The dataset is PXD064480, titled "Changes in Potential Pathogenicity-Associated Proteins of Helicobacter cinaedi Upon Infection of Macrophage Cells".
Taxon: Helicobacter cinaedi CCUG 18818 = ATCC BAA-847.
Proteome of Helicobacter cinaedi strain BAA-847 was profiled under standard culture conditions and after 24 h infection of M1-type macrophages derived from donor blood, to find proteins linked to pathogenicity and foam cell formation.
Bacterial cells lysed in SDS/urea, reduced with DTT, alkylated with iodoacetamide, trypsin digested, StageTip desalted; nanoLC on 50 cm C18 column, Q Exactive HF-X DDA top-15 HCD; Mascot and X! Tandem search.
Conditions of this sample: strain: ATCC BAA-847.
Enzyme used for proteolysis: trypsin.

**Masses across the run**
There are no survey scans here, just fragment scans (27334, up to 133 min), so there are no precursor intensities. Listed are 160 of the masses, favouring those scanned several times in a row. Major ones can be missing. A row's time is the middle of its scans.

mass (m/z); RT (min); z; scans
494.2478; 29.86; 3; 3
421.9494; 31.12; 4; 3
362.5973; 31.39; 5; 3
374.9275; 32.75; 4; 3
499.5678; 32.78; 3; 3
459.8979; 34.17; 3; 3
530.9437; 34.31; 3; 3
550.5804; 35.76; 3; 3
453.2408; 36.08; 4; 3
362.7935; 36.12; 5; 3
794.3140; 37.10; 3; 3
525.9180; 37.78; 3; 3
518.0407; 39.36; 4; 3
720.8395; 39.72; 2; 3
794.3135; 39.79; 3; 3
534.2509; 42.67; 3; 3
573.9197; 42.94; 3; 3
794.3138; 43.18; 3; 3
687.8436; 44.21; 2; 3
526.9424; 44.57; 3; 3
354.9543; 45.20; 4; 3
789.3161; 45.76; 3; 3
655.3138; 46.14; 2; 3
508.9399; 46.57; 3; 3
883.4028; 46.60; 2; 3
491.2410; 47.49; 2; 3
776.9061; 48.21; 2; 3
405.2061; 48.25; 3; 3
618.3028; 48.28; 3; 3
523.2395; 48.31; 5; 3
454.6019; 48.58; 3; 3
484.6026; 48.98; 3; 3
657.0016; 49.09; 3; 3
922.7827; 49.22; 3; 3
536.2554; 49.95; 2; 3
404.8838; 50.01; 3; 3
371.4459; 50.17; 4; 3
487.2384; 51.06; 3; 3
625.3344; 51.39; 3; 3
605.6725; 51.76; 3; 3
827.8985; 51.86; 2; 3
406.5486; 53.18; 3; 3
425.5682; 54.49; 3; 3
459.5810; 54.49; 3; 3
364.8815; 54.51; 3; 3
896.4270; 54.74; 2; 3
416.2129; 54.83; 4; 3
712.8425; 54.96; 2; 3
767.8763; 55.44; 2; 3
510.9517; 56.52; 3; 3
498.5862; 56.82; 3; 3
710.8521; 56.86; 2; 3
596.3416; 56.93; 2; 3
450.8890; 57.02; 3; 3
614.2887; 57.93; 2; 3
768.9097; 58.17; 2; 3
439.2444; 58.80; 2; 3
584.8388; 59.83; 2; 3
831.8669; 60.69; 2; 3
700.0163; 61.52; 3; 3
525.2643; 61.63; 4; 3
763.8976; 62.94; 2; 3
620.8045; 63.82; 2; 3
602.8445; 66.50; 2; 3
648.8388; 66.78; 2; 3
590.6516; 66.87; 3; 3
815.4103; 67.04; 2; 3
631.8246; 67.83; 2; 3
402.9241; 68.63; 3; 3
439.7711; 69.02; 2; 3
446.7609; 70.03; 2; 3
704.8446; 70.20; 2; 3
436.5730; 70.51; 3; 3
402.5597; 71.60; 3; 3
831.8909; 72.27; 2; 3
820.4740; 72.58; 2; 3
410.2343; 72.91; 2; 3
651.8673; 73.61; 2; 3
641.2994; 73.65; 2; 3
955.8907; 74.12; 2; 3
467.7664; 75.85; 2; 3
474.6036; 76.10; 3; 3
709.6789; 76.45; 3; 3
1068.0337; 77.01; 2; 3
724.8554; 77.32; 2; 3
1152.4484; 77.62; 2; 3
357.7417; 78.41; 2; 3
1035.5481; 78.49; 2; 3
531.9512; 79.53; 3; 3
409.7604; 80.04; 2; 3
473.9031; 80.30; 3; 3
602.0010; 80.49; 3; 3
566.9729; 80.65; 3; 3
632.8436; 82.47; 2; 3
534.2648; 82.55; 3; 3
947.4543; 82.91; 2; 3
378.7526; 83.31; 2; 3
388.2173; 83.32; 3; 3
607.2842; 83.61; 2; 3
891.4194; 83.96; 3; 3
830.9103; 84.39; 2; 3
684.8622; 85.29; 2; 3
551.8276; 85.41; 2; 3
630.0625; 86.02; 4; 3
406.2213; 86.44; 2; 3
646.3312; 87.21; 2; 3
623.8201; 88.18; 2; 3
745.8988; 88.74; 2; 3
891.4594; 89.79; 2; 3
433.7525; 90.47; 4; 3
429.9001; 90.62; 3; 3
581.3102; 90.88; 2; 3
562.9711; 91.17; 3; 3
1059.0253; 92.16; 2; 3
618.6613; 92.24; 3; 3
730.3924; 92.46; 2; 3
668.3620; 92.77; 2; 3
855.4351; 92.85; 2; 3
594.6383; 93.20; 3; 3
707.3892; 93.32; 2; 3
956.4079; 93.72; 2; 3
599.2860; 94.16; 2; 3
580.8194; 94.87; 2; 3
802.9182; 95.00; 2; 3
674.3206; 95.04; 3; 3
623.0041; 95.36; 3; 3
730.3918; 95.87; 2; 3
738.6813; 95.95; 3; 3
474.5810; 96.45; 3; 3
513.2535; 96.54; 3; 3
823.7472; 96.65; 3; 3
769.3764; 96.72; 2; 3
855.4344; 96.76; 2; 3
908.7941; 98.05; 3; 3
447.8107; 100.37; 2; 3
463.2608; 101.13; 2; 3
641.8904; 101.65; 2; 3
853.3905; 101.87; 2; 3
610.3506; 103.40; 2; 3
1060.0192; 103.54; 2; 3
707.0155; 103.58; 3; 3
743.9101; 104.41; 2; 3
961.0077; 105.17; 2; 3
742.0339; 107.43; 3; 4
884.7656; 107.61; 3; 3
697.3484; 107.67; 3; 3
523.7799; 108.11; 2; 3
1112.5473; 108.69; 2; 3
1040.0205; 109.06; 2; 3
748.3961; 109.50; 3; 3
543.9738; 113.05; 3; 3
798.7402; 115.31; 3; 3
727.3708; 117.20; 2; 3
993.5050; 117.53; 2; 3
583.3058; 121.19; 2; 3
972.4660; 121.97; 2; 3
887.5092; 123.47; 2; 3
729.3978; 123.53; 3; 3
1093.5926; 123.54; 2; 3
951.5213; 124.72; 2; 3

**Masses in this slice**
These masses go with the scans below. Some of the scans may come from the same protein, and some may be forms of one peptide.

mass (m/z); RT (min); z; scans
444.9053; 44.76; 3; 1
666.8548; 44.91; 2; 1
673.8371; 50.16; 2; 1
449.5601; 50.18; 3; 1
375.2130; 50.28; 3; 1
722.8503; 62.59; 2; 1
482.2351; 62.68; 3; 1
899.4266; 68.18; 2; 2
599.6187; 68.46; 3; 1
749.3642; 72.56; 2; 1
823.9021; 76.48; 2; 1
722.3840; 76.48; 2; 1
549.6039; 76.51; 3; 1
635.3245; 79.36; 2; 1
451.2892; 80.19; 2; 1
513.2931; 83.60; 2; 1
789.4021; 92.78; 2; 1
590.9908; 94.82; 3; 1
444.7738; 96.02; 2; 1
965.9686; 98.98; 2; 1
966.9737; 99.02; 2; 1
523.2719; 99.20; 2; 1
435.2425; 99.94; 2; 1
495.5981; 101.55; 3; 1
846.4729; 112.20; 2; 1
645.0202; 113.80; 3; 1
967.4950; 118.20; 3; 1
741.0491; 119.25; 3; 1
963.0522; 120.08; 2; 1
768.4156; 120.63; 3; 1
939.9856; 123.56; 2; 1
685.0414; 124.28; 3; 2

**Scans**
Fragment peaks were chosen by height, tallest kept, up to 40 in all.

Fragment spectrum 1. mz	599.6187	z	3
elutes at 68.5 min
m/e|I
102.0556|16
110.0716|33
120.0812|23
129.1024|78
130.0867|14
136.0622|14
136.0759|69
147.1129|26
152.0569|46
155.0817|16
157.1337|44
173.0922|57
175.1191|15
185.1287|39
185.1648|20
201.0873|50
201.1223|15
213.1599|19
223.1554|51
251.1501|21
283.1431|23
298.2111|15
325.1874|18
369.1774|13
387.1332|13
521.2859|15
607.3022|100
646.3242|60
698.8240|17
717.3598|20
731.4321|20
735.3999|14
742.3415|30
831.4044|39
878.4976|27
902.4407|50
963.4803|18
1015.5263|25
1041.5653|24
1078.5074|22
Peak labels:
- 102.06: imm(E)
- 120.08: imm(F)
- 173.09: a2
- 175.12: y1
- 201.09: b2
- 607.30: y5
- 698.82: y12^2
- 735.40: y6
- 742.34: y13^2
- 963.48: y8
- 1078.51: y9
Interpretation: AELSGNFDNNKPMGFR
Est. probability: 99%

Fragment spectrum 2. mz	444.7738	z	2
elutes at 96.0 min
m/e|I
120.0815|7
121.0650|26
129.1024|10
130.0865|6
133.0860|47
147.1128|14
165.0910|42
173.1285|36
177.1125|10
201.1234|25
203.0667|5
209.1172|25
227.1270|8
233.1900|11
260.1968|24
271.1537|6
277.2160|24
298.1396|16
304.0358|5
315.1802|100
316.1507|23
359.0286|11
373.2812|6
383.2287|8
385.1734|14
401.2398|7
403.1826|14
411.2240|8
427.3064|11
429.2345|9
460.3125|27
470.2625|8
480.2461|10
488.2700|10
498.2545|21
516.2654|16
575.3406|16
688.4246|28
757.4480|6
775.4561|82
Peak labels:
- 129.10: y1-H2O
- 130.09: y1-NH3
- 147.11: y1
- 173.13: a2
- 201.12: b2
- 203.07: internal DS
- 260.20: y2
- 298.14: internal SLD-H2O
- 316.15: internal SLD
- 373.28: y3
- 401.24: a4
- 403.18: internal SLDS
- 411.22: b4-H2O
- 429.23: b4
- 460.31: y4
- 488.27: a5
- 498.25: b5-H2O
- 516.27: b5
- 575.34: y5
- 688.42: y6
- 757.45: y7-H2O
- 775.46: y7
Interpretation: ISLDSLIK
Est. probability: 99%

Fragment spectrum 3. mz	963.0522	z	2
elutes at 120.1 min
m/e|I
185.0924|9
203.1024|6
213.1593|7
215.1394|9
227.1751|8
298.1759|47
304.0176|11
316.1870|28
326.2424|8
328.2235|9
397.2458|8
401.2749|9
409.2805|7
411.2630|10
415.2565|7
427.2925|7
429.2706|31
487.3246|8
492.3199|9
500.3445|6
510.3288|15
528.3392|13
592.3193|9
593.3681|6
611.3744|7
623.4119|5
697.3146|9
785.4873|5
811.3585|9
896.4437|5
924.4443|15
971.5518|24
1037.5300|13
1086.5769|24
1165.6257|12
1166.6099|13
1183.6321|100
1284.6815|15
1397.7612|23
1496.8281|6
Peak labels:
- 185.09: b2-H2O
- 203.10: b2
- 213.16: internal LV
- 215.14: internal TL
- 227.18: internal LL
- 298.18: b3-H2O
- 316.19: b3
- 326.24: internal LLV
- 328.22: internal TLL
- 401.27: a4
- 411.26: b4-H2O
- 427.29: internal TLLV
- 429.27: b4
- 487.32: y4
- 500.34: a5
- 510.33: b5-H2O
- 528.34: b5
- 592.32: y11^2
- 623.41: b6-H2O
- 785.49: y7
- 971.55: y9
- 1086.58: y10
- 1165.63: y11-H2O
- 1166.61: y11-NH3
- 1183.63: y11
- 1284.68: y12
- 1397.76: y13
- 1496.83: y14
Interpretation: TTLLVLTPN(deam)GENALNLIK
Est. probability: 98%

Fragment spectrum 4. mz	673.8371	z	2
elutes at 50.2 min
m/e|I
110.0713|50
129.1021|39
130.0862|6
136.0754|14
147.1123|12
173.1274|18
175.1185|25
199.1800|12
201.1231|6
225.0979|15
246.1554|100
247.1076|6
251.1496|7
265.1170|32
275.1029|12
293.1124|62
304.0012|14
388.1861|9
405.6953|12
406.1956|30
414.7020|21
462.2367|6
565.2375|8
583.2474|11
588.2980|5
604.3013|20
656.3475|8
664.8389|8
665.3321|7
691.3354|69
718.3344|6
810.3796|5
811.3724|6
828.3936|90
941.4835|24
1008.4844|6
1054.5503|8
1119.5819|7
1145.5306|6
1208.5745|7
Peak labels:
- 110.07: imm(H)
- 136.08: imm(Y)
- 175.12: y1
- 225.10: internal HS
- 246.16: y2
- 251.15: internal IH
- 265.12: a2
- 275.10: b2-H2O
- 293.11: b2
- 388.19: b3-H2O
- 405.70: y8-H2O^2
- 406.20: b3
- 414.70: y8^2
- 462.24: y9-H2O^2
- 604.30: y6
- 691.34: y7
- 810.38: y8-H2O
- 811.37: y8-NH3
- 828.39: y8
- 941.48: y9
Interpretation: EYLIHSSVGDAR
Est. probability: 99%

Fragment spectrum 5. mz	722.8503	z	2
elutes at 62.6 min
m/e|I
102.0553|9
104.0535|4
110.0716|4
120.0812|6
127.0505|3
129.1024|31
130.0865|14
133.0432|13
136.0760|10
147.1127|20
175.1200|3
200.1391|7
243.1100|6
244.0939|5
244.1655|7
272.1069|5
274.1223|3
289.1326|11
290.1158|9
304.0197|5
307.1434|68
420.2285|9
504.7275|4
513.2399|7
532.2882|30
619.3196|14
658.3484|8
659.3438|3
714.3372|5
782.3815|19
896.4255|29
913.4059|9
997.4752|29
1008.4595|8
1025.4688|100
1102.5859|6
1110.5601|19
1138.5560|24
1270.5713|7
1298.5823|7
Peak labels:
- 102.06: imm(E)
- 120.08: imm(F)
- 129.10: y1-H2O
- 130.09: y1-NH3
- 133.04: imm(C(cam))
- 136.08: imm(Y)
- 147.11: y1
- 244.09: internal NE
- 274.12: internal IC(cam)
- 289.13: y2-H2O
- 290.12: y2-NH3
- 307.14: y2
- 420.23: y3
- 504.73: b8-NH3^2
- 513.24: b8^2
- 532.29: b4
- 619.32: b5
- 714.34: precursor-NH3^2
- 782.38: b6
- 896.43: b7
- 913.41: y7
- 997.48: a8
- 1025.47: b8
- 1110.56: a9
- 1138.56: b9
- 1270.57: y10-H2O
- 1298.58: b10
Interpretation: RIFDSYNEIC(cam)K
Est. probability: 99%

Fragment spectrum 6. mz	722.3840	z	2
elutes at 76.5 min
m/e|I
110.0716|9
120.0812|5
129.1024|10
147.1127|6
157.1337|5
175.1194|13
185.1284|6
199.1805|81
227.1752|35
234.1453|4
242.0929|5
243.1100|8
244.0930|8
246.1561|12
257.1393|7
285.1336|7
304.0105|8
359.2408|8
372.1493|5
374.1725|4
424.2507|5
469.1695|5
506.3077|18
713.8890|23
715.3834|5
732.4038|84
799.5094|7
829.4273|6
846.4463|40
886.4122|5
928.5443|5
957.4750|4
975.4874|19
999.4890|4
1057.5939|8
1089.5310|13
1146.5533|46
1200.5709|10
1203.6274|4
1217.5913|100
Peak labels:
- 120.08: imm(F)
- 157.13: internal IA-CO
- 175.12: y1
- 185.13: internal IA
- 199.18: a2
- 227.18: b2
- 243.11: internal AGN
- 244.09: internal NE
- 246.16: y2
- 359.24: y3
- 372.15: internal AGNE
- 374.17: internal PEF
- 506.31: y4
- 715.38: y6-NH3
- 732.40: y6
- 829.43: y7-NH3
- 846.45: y7
- 957.48: y8-H2O
- 975.49: y8
- 1089.53: y9
- 1146.55: y10
- 1200.57: y11-NH3
- 1217.59: y11
Interpretation: LIAGNENPEFIAR
Est. probability: 99%

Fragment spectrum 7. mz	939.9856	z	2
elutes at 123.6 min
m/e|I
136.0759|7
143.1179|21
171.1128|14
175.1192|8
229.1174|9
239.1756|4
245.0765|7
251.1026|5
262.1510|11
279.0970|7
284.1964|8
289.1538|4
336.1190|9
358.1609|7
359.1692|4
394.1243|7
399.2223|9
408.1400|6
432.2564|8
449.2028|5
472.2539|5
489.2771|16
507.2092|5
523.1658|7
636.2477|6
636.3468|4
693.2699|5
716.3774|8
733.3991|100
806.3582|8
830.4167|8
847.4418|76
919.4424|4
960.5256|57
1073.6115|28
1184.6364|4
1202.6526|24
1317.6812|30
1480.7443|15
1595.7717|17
Peak labels:
- 136.08: imm(Y)
- 143.12: a2
- 171.11: b2
- 175.12: y1
- 229.12: internal ID
- 245.08: internal DE
- 251.10: internal DY-CO
- 262.15: y2
- 279.10: internal DY
- 284.20: b3
- 358.16: internal DEL
- 359.17: internal NPF
- 394.12: internal DYD
- 399.22: b4
- 408.14: internal YDE
- 432.26: y4
- 472.25: y5-NH3
- 489.28: y5
- 507.21: internal IDYD
- 523.17: internal DYDE
- 636.35: y6
- 716.38: y7-NH3
- 733.40: y7
- 806.36: b7
- 830.42: y8-NH3
- 847.44: y8
- 919.44: b8
- 960.53: y9
- 1073.61: y10
- 1184.64: y11-H2O
- 1202.65: y11
- 1317.68: y12
- 1480.74: y13
- 1595.77: y14
Interpretation: GLIDYDELLNPFGGISR
Est. probability: 99%

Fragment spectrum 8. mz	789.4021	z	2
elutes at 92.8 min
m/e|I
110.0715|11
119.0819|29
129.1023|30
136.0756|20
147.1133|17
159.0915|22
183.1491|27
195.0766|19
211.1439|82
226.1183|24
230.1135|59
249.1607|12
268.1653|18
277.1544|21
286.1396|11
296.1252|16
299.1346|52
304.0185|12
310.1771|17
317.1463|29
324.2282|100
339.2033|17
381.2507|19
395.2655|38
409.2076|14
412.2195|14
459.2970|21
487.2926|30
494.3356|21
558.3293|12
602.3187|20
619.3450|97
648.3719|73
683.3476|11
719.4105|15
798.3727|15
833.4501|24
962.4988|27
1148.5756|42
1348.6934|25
Peak labels:
- 129.10: y1-H2O
- 136.08: imm(Y)
- 147.11: y1
- 159.09: imm(W)
- 230.11: b2
- 299.13: b3-H2O
- 310.18: y2
- 317.15: b3
- 339.20: internal PQI
- 412.22: b4-H2O
- 648.37: y5
- 719.41: y6
- 833.45: y7
- 962.50: y8
- 1148.58: y9
- 1348.69: y11
Interpretation: TQSLWENAPQIYK
Est. probability: 99%

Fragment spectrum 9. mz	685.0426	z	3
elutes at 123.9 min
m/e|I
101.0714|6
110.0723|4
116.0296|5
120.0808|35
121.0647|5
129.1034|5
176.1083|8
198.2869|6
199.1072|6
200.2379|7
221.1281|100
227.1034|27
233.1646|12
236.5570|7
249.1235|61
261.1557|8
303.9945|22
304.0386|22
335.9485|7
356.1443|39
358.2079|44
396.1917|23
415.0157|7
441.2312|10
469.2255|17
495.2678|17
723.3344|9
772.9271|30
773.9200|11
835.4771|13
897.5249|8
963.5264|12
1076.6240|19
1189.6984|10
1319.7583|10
Peak labels:
- 101.07: imm(Q)
- 110.07: imm(H)
- 120.08: imm(F)
- 129.10: y1-H2O
- 199.11: internal PE-CO
- 221.13: a2
- 227.10: internal PE
- 249.12: b2
- 261.16: y2
- 356.14: internal PEE
- 358.21: y3
- 396.19: b3
- 469.23: internal IPEE
- 495.27: y4
- 772.93: y13^2
- 835.48: y7
- 1076.62: y9
- 1189.70: y10
Interpretation: TFFIPEEILQNIIHPNK
Est. probability: 99%

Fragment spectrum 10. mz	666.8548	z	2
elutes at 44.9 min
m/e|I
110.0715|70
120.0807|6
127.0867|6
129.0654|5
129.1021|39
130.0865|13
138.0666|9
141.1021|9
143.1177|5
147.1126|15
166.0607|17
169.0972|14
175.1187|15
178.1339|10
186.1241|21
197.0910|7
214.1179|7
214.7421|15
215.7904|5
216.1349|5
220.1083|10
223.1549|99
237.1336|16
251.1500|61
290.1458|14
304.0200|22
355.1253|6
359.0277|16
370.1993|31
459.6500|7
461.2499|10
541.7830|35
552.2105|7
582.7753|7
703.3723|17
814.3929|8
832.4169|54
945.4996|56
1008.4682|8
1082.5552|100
Peak labels:
- 110.07: imm(H)
- 175.12: y1
- 223.15: a2
- 251.15: b2
- 370.20: b3-H2O
- 461.25: y4
- 541.78: y9^2
- 703.37: y6
- 832.42: y7
- 945.50: y8
- 1082.56: y9
Interpretation: HIHIELESQAR
Est. probability: 99%

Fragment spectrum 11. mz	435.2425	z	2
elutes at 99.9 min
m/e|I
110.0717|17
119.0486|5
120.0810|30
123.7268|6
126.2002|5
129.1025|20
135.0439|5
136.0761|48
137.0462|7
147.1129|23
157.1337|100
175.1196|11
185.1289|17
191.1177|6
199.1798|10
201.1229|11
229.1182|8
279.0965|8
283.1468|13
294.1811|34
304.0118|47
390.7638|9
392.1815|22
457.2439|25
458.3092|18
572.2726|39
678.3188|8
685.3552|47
Peak labels:
- 120.08: imm(F)
- 129.10: y1-H2O
- 136.08: imm(Y)
- 147.11: y1
- 157.13: a2
- 185.13: b2
- 201.12: internal LD-CO
- 229.12: internal LD
- 279.10: internal DY
- 294.18: y2
- 392.18: internal LDY
- 457.24: y3
- 572.27: y4
- 685.36: y5
Interpretation: ALLDYFK
Est. probability: 99%

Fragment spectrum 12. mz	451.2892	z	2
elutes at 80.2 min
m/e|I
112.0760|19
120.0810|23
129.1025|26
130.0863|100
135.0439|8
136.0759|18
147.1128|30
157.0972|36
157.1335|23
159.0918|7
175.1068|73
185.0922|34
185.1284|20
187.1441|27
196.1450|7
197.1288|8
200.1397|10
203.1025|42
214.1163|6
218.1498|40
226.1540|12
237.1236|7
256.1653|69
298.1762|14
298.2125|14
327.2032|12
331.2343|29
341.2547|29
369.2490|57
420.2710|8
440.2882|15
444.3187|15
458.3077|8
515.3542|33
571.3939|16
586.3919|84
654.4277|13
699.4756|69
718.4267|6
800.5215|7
Peak labels:
- 129.10: y1-H2O
- 130.09: y1-NH3
- 147.11: y1
- 157.13: internal LA-CO
- 175.11: a2
- 185.09: b2-H2O
- 185.13: internal LA
- 200.14: y2-H2O
- 203.10: b2
- 218.15: y2
- 256.17: internal LAA
- 298.18: b3-H2O
- 298.21: internal ALI
- 331.23: y3
- 369.25: internal LAAL
- 444.32: y4
- 515.35: y5
- 586.39: y6
- 699.48: y7
- 800.52: y8
Interpretation: TTLAALIAK
Est. probability: 99%

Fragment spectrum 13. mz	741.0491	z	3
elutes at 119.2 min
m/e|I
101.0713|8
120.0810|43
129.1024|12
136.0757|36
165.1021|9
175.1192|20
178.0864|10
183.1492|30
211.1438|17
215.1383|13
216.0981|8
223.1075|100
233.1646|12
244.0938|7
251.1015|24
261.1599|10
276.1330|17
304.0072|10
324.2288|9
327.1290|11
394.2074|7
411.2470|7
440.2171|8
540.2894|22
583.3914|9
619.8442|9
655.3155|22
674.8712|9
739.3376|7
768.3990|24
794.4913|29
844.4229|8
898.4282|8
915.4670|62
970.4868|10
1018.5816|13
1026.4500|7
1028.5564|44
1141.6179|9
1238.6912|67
Peak labels:
- 101.07: imm(Q)
- 120.08: imm(F)
- 136.08: imm(Y)
- 175.12: y1
- 183.15: internal PI-CO
- 211.14: internal PI
- 215.14: internal TL
- 216.10: internal NT
- 223.11: a2
- 233.16: internal LF-CO
- 244.09: internal EN
- 251.10: b2
- 261.16: internal LF
- 276.13: internal FQ
- 324.23: internal PII
- 411.25: y3
- 540.29: y4
- 619.84: y10^2
- 655.32: y5
- 674.87: y11-H2O^2
- 768.40: y6
- 915.47: y7
- 1028.56: y8
- 1238.69: y10
Interpretation: SYENTLFQPIIFIDEVHR
Est. probability: 99%

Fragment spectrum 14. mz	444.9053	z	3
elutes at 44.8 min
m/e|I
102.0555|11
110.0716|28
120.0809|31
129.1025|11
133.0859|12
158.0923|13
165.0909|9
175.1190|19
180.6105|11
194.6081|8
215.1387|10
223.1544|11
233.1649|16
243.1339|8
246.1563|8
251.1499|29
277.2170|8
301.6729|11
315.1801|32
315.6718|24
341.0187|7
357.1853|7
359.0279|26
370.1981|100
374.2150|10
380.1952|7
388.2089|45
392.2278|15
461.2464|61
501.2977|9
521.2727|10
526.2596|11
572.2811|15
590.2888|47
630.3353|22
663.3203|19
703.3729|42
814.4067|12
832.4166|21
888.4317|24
The same neutral mass as scan 10, at another charge and at about the same time. Recurring here: scan 10's b2, y1, y4, y6 and y7.
Peak labels:
- 102.06: imm(E)
- 110.07: imm(H)
- 158.09: y1-NH3
- 175.12: y1
- 194.61: b3^2
- 215.14: internal IE-CO
- 223.15: a2
- 243.13: internal IE
- 246.16: y2
- 251.15: b2
- 315.67: b5^2
- 357.19: y3-NH3
- 370.20: b3-H2O
- 374.22: y3
- 380.20: internal HIE
- 388.21: b3
- 461.25: y4
- 501.30: b4
- 572.28: y5-H2O
- 590.29: y5
- 630.34: b5
- 703.37: y6
- 814.41: y7-H2O
- 832.42: y7
Interpretation: HIHIELESQAR
Est. probability: 99%

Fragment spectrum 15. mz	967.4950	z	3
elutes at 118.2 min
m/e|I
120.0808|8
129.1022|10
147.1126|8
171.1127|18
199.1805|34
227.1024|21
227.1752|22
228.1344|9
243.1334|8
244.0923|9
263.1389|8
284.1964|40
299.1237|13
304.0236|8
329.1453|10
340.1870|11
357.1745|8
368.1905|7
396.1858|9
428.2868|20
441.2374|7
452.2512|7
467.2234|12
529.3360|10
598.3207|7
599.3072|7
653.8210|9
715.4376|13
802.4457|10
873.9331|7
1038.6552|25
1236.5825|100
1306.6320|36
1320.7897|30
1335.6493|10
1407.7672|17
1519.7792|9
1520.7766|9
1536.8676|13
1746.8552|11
Peak labels:
- 129.10: y1-H2O
- 147.11: y1
- 199.18: a2
- 227.18: b2
- 244.09: internal DGA
- 329.15: internal NVD
- 340.19: internal LPE
- 357.17: internal DGAL
- 441.24: internal PEIT
- 599.31: b6
- 653.82: y10^2
- 802.45: y6
- 873.93: y14^2
- 1306.63: y10
- 1520.78: y12
- 1746.86: y14
Interpretation: LLEDGALNVDLPEITPYEDHLEYLK selected as M+1
Est. probability: 90%

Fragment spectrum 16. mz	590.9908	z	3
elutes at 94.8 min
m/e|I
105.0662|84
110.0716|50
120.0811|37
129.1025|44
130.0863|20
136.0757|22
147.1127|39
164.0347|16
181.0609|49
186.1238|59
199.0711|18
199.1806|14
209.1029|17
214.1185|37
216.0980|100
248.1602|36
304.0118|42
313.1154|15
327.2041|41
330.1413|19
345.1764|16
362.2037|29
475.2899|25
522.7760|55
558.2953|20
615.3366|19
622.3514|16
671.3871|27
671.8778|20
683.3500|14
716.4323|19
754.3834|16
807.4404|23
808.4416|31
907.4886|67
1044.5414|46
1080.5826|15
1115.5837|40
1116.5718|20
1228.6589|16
Peak labels:
- 110.07: imm(H)
- 120.08: imm(F)
- 129.10: y1-H2O
- 130.09: y1-NH3
- 147.11: y1
- 186.12: internal NV-CO
- 199.07: b2-NH3
- 209.10: internal AH
- 214.12: internal NV
- 216.10: b2
- 248.16: y2
- 313.12: b3-NH3
- 327.20: internal NVL
- 330.14: b3
- 345.18: y3-NH3
- 362.20: y3
- 475.29: y4
- 522.78: y9^2
- 558.30: y10^2
- 622.35: y5
- 671.39: y12^2
- 907.49: y8
- 1044.54: y9
- 1115.58: y10
- 1228.66: y11
Interpretation: SQNVLLAHGDLFLNTK selected as M+1
Est. probability: 99%

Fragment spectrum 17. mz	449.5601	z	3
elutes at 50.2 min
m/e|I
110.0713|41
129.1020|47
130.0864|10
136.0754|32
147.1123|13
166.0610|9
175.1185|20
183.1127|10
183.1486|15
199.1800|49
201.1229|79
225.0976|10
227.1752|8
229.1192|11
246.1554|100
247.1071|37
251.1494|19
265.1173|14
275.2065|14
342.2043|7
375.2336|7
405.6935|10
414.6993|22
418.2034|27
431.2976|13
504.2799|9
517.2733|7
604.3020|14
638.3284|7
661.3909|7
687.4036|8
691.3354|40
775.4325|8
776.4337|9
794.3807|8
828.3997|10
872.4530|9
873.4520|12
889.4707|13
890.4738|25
Same neutral mass as scan 4, at another charge and at about the same time. The peaks in common include scan 4's y1, y2, y6, y7, y8 and y8^2.
Peak labels:
- 110.07: imm(H)
- 136.08: imm(Y)
- 175.12: y1
- 225.10: internal HS
- 246.16: y2
- 251.15: internal IH
- 265.12: a2
- 405.69: y8-H2O^2
- 414.70: y8^2
- 418.20: y4
- 517.27: y5
- 604.30: y6
- 638.33: b5-H2O
- 691.34: y7
- 828.40: y8
Interpretation: EYLIHSSVGDAR
Est. probability: 99%
Looks chimeric with: LLDINNTEGVKK/3 at m/z 448.59, with y1 147.11, b2 227.18, y2 275.21, b3 342.20, y4 431.30, y6 661.39, y7 775.43, y8 889.47

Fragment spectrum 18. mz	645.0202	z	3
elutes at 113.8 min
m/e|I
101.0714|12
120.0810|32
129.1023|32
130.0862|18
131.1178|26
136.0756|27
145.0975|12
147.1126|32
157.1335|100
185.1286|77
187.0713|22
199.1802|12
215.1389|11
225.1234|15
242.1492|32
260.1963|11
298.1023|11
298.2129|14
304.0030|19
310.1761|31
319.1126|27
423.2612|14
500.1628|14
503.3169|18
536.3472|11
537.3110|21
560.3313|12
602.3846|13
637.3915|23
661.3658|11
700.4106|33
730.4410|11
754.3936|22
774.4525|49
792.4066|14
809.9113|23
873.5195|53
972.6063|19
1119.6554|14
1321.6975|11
Peak labels:
- 101.07: imm(Q)
- 120.08: imm(F)
- 129.10: y1-H2O
- 130.09: y1-NH3
- 136.08: imm(Y)
- 147.11: y1
- 157.13: a2
- 185.13: b2
- 187.07: internal GE
- 215.14: internal TL
- 242.15: internal LQ
- 298.21: b3
- 310.18: y2
- 423.26: y3
- 536.35: y4
- 560.33: y9^2
- 637.39: y5
- 661.37: y11^2
- 754.39: y13^2
- 774.45: y6
- 809.91: y14-NH3^2
- 873.52: y7
- 1119.66: y9
Interpretation: ALLQGESDFVVHTLLYK
Est. probability: 99%

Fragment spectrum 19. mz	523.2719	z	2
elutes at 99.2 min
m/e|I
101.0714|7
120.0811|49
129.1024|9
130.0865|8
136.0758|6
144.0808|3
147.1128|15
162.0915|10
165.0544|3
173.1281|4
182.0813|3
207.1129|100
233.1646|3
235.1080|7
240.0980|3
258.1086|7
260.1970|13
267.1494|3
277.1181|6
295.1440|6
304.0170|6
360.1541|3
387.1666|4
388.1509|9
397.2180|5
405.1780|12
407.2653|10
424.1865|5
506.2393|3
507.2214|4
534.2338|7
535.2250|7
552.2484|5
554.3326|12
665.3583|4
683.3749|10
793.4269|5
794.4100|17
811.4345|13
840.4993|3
Peak labels:
- 101.07: imm(Q)
- 120.08: imm(F)
- 129.10: y1-H2O
- 130.09: y1-NH3
- 147.11: y1
- 207.11: a2
- 235.11: b2
- 240.10: internal QE-H2O
- 258.11: internal QE
- 260.20: y2
- 267.15: internal FF-CO
- 277.12: internal EF
- 295.14: internal FF
- 387.17: internal FQE-H2O
- 397.22: y6-H2O^2
- 405.18: internal FQE
- 407.27: y3
- 424.19: internal EFF
- 552.25: internal FQEF
- 554.33: y4
- 683.37: y5
- 793.43: y6-H2O
- 794.41: y6-NH3
- 811.43: y6
Interpretation: SFQEFFIK
Est. probability: 99%

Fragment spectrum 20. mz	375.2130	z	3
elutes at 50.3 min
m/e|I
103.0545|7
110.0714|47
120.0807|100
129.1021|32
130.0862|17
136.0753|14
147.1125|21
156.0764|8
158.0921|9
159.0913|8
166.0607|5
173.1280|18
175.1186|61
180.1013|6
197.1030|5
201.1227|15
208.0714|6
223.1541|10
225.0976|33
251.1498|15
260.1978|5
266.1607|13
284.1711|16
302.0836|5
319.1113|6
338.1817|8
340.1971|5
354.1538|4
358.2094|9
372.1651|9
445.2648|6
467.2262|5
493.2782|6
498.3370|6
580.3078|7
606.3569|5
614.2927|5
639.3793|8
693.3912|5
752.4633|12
Peak labels:
- 110.07: imm(H)
- 120.08: imm(F)
- 129.10: y1-H2O
- 130.09: y1-NH3
- 147.11: y1
- 197.10: internal SH-CO
- 223.15: internal HI-CO
- 225.10: internal SH
- 251.15: internal HI
- 266.16: y2-H2O
- 284.17: y2
- 338.18: internal SHI
- 354.15: b3-H2O
- 372.17: b3
- 445.26: y7^2
- 467.23: internal SHIE
- 493.28: internal HIEL
- 614.29: b5
- 639.38: y5
- 752.46: y6
Interpretation: FSHIELLHK
Est. probability: 99%

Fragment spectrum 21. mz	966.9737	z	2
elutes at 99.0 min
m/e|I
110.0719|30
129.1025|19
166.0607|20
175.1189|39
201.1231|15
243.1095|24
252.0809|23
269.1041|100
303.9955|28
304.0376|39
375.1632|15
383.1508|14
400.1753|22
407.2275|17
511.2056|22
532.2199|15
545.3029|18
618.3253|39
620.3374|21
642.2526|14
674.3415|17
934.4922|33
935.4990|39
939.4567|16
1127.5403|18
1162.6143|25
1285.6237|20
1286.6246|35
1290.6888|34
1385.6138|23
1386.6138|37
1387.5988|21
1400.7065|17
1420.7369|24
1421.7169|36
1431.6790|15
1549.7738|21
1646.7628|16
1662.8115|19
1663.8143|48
Peak labels:
- 110.07: imm(H)
- 175.12: y1
- 243.11: internal NQ
- 269.10: b2
- 383.15: b3
- 511.21: b4
- 545.30: y4
- 642.25: b5
- 674.34: y5
- 934.49: y7
- 935.50: y7 M+1
- 1162.61: y9
- 1290.69: y10
- 1387.60: b11
- 1421.72: y11
- 1549.77: y12
- 1646.76: y13-NH3
- 1663.81: y13
Interpretation: MHNQMQN(deam)IFLEQIER selected as M+1
Est. probability: 60%
Not ruled out: MHNQMQNIFLEQIER selected as M+2 (30%)
The 1 Da shift has two readings: isotope or deamidation.

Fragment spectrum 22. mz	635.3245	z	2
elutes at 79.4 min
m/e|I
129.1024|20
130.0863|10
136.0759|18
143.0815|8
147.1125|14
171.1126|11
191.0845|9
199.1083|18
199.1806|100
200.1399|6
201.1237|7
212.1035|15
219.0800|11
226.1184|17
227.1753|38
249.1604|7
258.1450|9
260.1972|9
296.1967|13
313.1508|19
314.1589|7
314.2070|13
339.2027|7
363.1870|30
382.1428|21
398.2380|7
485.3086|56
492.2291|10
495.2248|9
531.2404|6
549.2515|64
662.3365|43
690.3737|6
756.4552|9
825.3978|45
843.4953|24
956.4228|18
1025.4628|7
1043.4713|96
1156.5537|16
Peak labels:
- 129.10: y1-H2O
- 130.09: y1-NH3
- 136.08: imm(Y)
- 147.11: y1
- 171.11: internal IG
- 191.08: internal SM-CO
- 199.18: a2
- 201.12: internal LS
- 219.08: internal SM
- 227.18: b2
- 258.15: y2-H2O
- 296.20: b3-H2O
- 314.21: b3
- 363.19: y3
- 382.14: internal SMY
- 492.23: y4
- 495.22: internal LSMY
- 531.24: y5-H2O
- 549.25: y5
- 662.34: y6
- 825.40: y7
- 1025.46: y9-H2O
- 1043.47: y9
- 1156.55: y10
Interpretation: ILSMYIGESEK
Est. probability: 99%

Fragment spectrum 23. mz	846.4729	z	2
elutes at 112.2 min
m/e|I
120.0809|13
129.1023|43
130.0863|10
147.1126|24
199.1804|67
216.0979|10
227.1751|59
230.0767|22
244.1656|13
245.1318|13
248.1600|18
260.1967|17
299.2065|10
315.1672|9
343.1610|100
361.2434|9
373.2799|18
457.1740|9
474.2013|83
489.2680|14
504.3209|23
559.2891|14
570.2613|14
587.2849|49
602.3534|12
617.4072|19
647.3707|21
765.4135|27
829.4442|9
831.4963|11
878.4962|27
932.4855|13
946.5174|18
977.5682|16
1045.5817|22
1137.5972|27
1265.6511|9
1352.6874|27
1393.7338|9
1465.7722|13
Peak labels:
- 129.10: y1-H2O
- 130.09: y1-NH3
- 147.11: y1
- 199.18: a2
- 227.18: b2
- 244.17: y2
- 343.16: internal ASSP
- 489.27: y5
- 602.35: y6
- 765.41: y7
- 878.50: y8
- 977.57: y9
- 1137.60: y10
- 1265.65: y11
- 1352.69: y12
- 1465.77: y13
Interpretation: IILSQC(cam)VIYLASSPK
Est. probability: 99%

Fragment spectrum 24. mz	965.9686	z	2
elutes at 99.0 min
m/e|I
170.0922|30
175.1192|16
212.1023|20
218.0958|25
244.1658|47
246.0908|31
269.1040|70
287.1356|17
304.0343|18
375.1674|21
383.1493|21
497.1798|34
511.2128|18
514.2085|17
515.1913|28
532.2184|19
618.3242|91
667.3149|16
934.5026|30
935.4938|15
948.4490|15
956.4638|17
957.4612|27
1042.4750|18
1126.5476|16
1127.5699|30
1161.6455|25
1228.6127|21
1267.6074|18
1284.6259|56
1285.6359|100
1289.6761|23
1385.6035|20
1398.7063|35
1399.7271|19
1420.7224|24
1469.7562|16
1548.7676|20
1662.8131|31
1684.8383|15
Peak labels:
- 175.12: y1
- 269.10: b2
- 287.14: y2-NH3
- 383.15: b3
- 511.21: b4
- 934.50: y7
- 957.46: precursor-NH3^2
- 1161.65: y9
- 1289.68: y10
- 1420.72: y11
- 1548.77: y12
- 1662.81: y13
Interpretation: MHNQMQNIFLEQIER
Est. probability: 99%

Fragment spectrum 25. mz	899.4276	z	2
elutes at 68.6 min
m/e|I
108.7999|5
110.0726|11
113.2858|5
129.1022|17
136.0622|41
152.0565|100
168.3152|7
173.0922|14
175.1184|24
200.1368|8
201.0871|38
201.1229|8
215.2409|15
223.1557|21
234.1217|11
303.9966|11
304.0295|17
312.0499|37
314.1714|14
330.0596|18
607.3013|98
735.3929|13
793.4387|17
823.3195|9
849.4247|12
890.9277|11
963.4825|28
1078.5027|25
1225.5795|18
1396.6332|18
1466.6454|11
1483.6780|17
Peak labels:
- 173.09: a2
- 175.12: y1
- 201.09: b2
- 201.12: internal LS
- 314.17: b3
- 607.30: y5
- 735.39: y6
- 963.48: y8
- 1078.50: y9
- 1225.58: y10
- 1396.63: y12
- 1466.65: y13-NH3
- 1483.68: y13
Interpretation: AELSGNFDNNKPMGFR selected as M+1
Est. probability: 99%

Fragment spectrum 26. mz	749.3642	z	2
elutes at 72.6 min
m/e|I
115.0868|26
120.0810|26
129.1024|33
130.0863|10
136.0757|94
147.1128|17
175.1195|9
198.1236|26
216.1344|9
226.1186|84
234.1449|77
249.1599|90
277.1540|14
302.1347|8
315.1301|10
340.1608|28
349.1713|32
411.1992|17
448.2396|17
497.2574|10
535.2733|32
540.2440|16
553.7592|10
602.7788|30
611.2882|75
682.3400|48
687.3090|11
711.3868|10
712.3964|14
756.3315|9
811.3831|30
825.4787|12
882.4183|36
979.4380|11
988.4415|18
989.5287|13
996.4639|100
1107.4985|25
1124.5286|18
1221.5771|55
Peak labels:
- 120.08: imm(F)
- 129.10: y1-H2O
- 130.09: y1-NH3
- 136.08: imm(Y)
- 147.11: y1
- 198.12: internal PQ-CO
- 216.13: y2-H2O
- 226.12: internal PQ
- 234.14: y2
- 249.16: a2
- 277.15: b2
- 302.13: internal SVD
- 315.13: internal NAE
- 340.16: internal PQN
- 349.17: y3
- 411.20: internal PQNA
- 448.24: y4
- 535.27: y5
- 540.24: internal PQNAE
- 553.76: y10-H2O^2
- 602.78: y11-NH3^2
- 611.29: y11^2
- 682.34: y6
- 687.31: internal PQNAEF
- 811.38: y7
- 882.42: y8
- 979.44: y9-NH3
- 996.46: y9
- 1107.50: y10-NH3
- 1124.53: y10
- 1221.58: y11
Interpretation: YLPQNAEFSVDSK
Est. probability: 99%

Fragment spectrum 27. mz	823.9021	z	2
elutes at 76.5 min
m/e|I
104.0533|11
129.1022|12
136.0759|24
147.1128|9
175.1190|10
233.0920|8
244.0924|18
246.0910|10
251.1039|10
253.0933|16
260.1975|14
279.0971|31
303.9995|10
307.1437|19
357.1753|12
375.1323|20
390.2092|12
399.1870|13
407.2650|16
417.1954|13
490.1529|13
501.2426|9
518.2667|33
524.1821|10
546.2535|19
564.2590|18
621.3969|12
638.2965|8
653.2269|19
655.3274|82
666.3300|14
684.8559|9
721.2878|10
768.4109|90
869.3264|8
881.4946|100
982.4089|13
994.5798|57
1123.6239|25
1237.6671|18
Peak labels:
- 104.05: imm(M)
- 136.08: imm(Y)
- 175.12: y1
- 244.09: internal NE
- 246.09: internal MN
- 251.10: a2
- 279.10: b2
- 357.18: internal NEI
- 375.13: internal MNE
- 390.21: y3
- 501.24: y4-NH3
- 518.27: y4
- 524.18: b4
- 638.30: y5-NH3
- 653.23: b5
- 655.33: y5
- 684.86: y11^2
- 768.41: y6
- 881.49: y7
- 994.58: y8
- 1123.62: y9
- 1237.67: y10
Interpretation: YDMNEIILHQNTR
Est. probability: 99%

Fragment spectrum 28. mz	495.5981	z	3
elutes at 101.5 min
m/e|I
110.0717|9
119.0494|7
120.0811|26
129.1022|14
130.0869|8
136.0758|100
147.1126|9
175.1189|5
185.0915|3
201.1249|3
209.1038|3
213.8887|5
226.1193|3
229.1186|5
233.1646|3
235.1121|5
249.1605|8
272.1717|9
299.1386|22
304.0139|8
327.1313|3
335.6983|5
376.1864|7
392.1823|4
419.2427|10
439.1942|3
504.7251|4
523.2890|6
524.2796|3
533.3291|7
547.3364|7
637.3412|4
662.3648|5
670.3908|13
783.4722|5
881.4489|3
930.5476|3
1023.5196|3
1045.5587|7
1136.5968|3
Peak labels:
- 110.07: imm(H)
- 120.08: imm(F)
- 129.10: y1-H2O
- 130.09: y1-NH3
- 136.08: imm(Y)
- 147.11: y1
- 201.12: internal LD-CO
- 209.10: internal HA
- 229.12: internal LD
- 299.14: a2
- 327.13: b2
- 335.70: y6^2
- 376.19: internal LDF
- 392.18: internal YLD
- 523.29: y9^2
- 533.33: y5
- 670.39: y6
- 783.47: y7
- 930.55: y8
- 1045.56: y9
Interpretation: YYLDFIHATTIK
Est. probability: 99%
Looks chimeric with: M(ox)EGEFPHIDFVDKFPR/4 at m/z 495.74, with y1 175.12, y2 272.17, y3 419.24, y4 547.34, y5 662.36, y8 1023.52

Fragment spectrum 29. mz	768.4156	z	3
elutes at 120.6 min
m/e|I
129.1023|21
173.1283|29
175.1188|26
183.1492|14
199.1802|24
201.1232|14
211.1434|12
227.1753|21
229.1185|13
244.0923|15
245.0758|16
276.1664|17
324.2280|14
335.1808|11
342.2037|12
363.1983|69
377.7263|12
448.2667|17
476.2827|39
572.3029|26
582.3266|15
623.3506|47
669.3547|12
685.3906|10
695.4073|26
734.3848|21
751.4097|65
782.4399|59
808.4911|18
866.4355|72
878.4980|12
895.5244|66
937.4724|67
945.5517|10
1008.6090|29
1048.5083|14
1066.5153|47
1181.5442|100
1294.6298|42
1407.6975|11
Peak labels:
- 173.13: a2
- 175.12: y1
- 183.15: internal PI-CO
- 199.18: internal IL-CO
- 201.12: b2
- 211.14: internal PI
- 227.18: internal IL
- 229.12: internal LD
- 244.09: internal NE
- 245.08: internal DE
- 276.17: y2
- 324.23: internal PIL
- 335.18: b6^2
- 342.20: internal LLD
- 363.20: y3
- 448.27: b8^2
- 476.28: y4
- 572.30: b5
- 623.35: y5
- 669.35: b6
- 734.38: y6-NH3
- 751.41: y6
- 782.44: b7
- 866.44: y7
- 878.50: b8-NH3
- 895.52: b8
- 937.47: y8
- 1008.61: b9
- 1048.51: y9-H2O
- 1066.52: y9
- 1181.54: y10
- 1294.63: y11
- 1407.70: y12
Interpretation: SIKNEPILLLDEADQFLSTR selected as M+1
Est. probability: 99%

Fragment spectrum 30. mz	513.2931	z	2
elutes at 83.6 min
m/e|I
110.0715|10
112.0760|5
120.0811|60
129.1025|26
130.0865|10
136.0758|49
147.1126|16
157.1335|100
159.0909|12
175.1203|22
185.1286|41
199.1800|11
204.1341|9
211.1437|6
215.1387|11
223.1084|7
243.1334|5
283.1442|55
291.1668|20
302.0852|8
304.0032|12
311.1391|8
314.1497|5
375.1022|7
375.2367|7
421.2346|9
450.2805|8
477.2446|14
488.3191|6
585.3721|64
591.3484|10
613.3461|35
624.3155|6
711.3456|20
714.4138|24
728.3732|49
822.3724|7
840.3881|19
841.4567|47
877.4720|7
Relative to scan 11, the neutral mass is about 156.10 Da heavier. Shared peaks include that scan's b2. Moved by the same mass: that scan's y2 to 450.28 (y3 here), y3 to 613.35 (y4 here), y4 to 728.37 (y5 here), y5 to 841.46 (y6 here).
Peak labels:
- 120.08: imm(F)
- 136.08: imm(Y)
- 157.13: a2
- 175.12: y1
- 185.13: b2
- 283.14: internal YF-CO
- 311.14: internal YF
- 421.23: y6^2
- 450.28: y3
- 613.35: y4
- 711.35: y5-NH3
- 728.37: y5
- 841.46: y6
Interpretation: ALLDYFKR
Est. probability: 99%

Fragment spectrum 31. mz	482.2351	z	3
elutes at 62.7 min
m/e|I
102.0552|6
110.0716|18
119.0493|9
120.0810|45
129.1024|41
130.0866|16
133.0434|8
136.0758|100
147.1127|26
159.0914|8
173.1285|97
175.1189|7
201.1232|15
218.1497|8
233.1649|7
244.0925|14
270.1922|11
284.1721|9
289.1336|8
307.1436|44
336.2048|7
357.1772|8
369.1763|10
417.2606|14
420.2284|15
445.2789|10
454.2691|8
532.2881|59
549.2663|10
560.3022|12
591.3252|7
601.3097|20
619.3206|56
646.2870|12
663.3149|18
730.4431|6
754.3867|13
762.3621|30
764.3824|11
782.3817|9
Same neutral mass as scan 5, in a different charge state and at about the same time. Recurring here: scan 5's b4, b5, b6, y1, y2 and y3.
Peak labels:
- 102.06: imm(E)
- 120.08: imm(F)
- 129.10: y1-H2O
- 130.09: y1-NH3
- 133.04: imm(C(cam))
- 136.08: imm(Y)
- 147.11: y1
- 244.09: internal NE
- 270.19: b2
- 289.13: y2-H2O
- 307.14: y2
- 357.18: internal NEI
- 417.26: b3
- 420.23: y3
- 532.29: b4
- 549.27: y4
- 591.33: a5
- 601.31: b5-H2O
- 619.32: b5
- 646.29: y5-NH3
- 663.31: y5
- 754.39: a6
- 782.38: b6
Interpretation: RIFDSYNEIC(cam)K
Est. probability: 99%

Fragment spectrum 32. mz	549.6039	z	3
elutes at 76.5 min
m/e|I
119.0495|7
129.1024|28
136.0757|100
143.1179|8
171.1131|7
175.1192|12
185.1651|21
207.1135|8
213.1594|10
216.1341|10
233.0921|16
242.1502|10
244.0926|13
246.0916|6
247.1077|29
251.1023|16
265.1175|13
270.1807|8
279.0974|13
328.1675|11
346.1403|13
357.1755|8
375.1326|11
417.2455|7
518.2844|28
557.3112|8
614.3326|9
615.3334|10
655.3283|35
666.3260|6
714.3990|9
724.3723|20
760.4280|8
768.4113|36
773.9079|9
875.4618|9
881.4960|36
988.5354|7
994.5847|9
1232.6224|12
The same neutral mass as scan 27, at another charge and at about the same time. The peaks in common include that scan's b2, y1, y5, y6, y7 and y8.
Peak labels:
- 136.08: imm(Y)
- 175.12: y1
- 244.09: internal NE
- 246.09: internal MN
- 251.10: a2
- 279.10: b2
- 328.17: y5^2
- 357.18: internal NEI
- 375.13: internal MNE
- 655.33: y5
- 768.41: y6
- 881.50: y7
- 994.58: y8
Interpretation: YDMNEIILHQNTR
Est. probability: 99%

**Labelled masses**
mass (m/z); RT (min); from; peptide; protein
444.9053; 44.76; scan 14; HIHIELESQAR; rarA
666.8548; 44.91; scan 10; HIHIELESQAR; rarA
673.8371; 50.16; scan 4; EYLIHSSVGDAR; rarA
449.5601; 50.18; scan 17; EYLIHSSVGDAR; rarA
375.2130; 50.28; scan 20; FSHIELLHK; AAA family ATPase (A0AAI8QGR6)
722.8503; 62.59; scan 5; RIFDSYNEIC(cam)K; AAA family ATPase (A0AAI8QGR6)
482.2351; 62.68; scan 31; RIFDSYNEIC(cam)K; AAA family ATPase (A0AAI8QGR6)
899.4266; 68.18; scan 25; AELSGNFDNNKPMGFR selected as M+1; AAA family ATPase (A0AAI8QGR6)
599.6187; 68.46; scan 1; AELSGNFDNNKPMGFR; AAA family ATPase (A0AAI8QGR6)
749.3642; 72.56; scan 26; YLPQNAEFSVDSK; AAA family ATPase (A0AAI8QGR6)
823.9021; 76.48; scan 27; YDMNEIILHQNTR; AAA family ATPase (A0AAI8QGR6)
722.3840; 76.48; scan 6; LIAGNENPEFIAR; rarA
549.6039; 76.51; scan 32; YDMNEIILHQNTR; AAA family ATPase (A0AAI8QGR6)
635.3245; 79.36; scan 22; ILSMYIGESEK; AAA family ATPase (A0AAI8QGR6)
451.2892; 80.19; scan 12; TTLAALIAK; rarA
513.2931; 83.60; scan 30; ALLDYFKR; Calcineurin-like phosphoesterase domain-containing protein (A0AAI8QI10)
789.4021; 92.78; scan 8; TQSLWENAPQIYK; Calcineurin-like phosphoesterase domain-containing protein (A0AAI8QI10)
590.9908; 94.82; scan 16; SQNVLLAHGDLFLNTK selected as M+1; Calcineurin-like phosphoesterase domain-containing protein (A0AAI8QI10)
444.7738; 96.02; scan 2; ISLDSLIK; AAA family ATPase (A0AAI8QGR6)
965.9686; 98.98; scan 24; MHNQMQNIFLEQIER; AAA family ATPase (A0AAI8QGR6)
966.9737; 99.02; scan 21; MHNQMQN(deam)IFLEQIER selected as M+1 (uncertain); AAA family ATPase (A0AAI8QGR6)
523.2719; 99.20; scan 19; SFQEFFIK; MarR family transcriptional regulator (A0AAI8QGF2)
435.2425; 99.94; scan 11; ALLDYFK; Calcineurin-like phosphoesterase domain-containing protein (A0AAI8QI10)
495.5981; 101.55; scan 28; YYLDFIHATTIK; AAA family ATPase (A0AAI8QGR6)
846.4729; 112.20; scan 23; IILSQC(cam)VIYLASSPK; rarA
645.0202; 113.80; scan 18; ALLQGESDFVVHTLLYK; AAA family ATPase (A0AAI8QGR6)
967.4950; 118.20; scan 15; LLEDGALNVDLPEITPYEDHLEYLK selected as M+1; AAA family ATPase (A0AAI8QGR6)
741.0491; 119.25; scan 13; SYENTLFQPIIFIDEVHR; rarA
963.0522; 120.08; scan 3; TTLLVLTPN(deam)GENALNLIK; MarR family transcriptional regulator (A0AAI8QGF2)
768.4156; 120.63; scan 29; SIKNEPILLLDEADQFLSTR selected as M+1; AAA family ATPase (A0AAI8QGR6)
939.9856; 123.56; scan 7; GLIDYDELLNPFGGISR; AAA family ATPase (A0AAI8QGR6)
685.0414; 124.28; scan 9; TFFIPEEILQNIIHPNK; AAA family ATPase (A0AAI8QGR6)

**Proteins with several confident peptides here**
- Scans 1, 2, 5, 7, 9, 15, 18, 20, 21, 22, 24, 25, 26, 27, 28, 29, 31 and 32: 14 peptides of AAA family ATPase (HCBAA847_1706, A0AAI8QGR6). These scans cover residues 3-14, 38-54, 119-143, 146-154, 262-295, 302-309, 321-333, 400-410, 414-444, 454-468, 512-524 and 571-586 of its 587 residues.
- Scans 3 and 19: 2 peptides of MarR family transcriptional regulator (HCBAA847_0432, A0AAI8QGF2). These scans cover residues 19-26 and 90-107 of its 146 residues.
- Scans 4, 6, 10, 12, 13, 14, 17 and 23: 6 peptides of Replication-associated recombination protein A (rarA, A0AAI8MN26). These scans cover residues 52-60, 85-102, 171-193, 259-271 and 309-323 of its 415 residues.
- Scans 8, 11, 16 and 30: 4 peptides of Calcineurin-like phosphoesterase domain-containing protein (HCBAA847_2081, A0AAI8QI10). These scans cover residues 4-16, 44-51 and 155-170 of its 302 residues.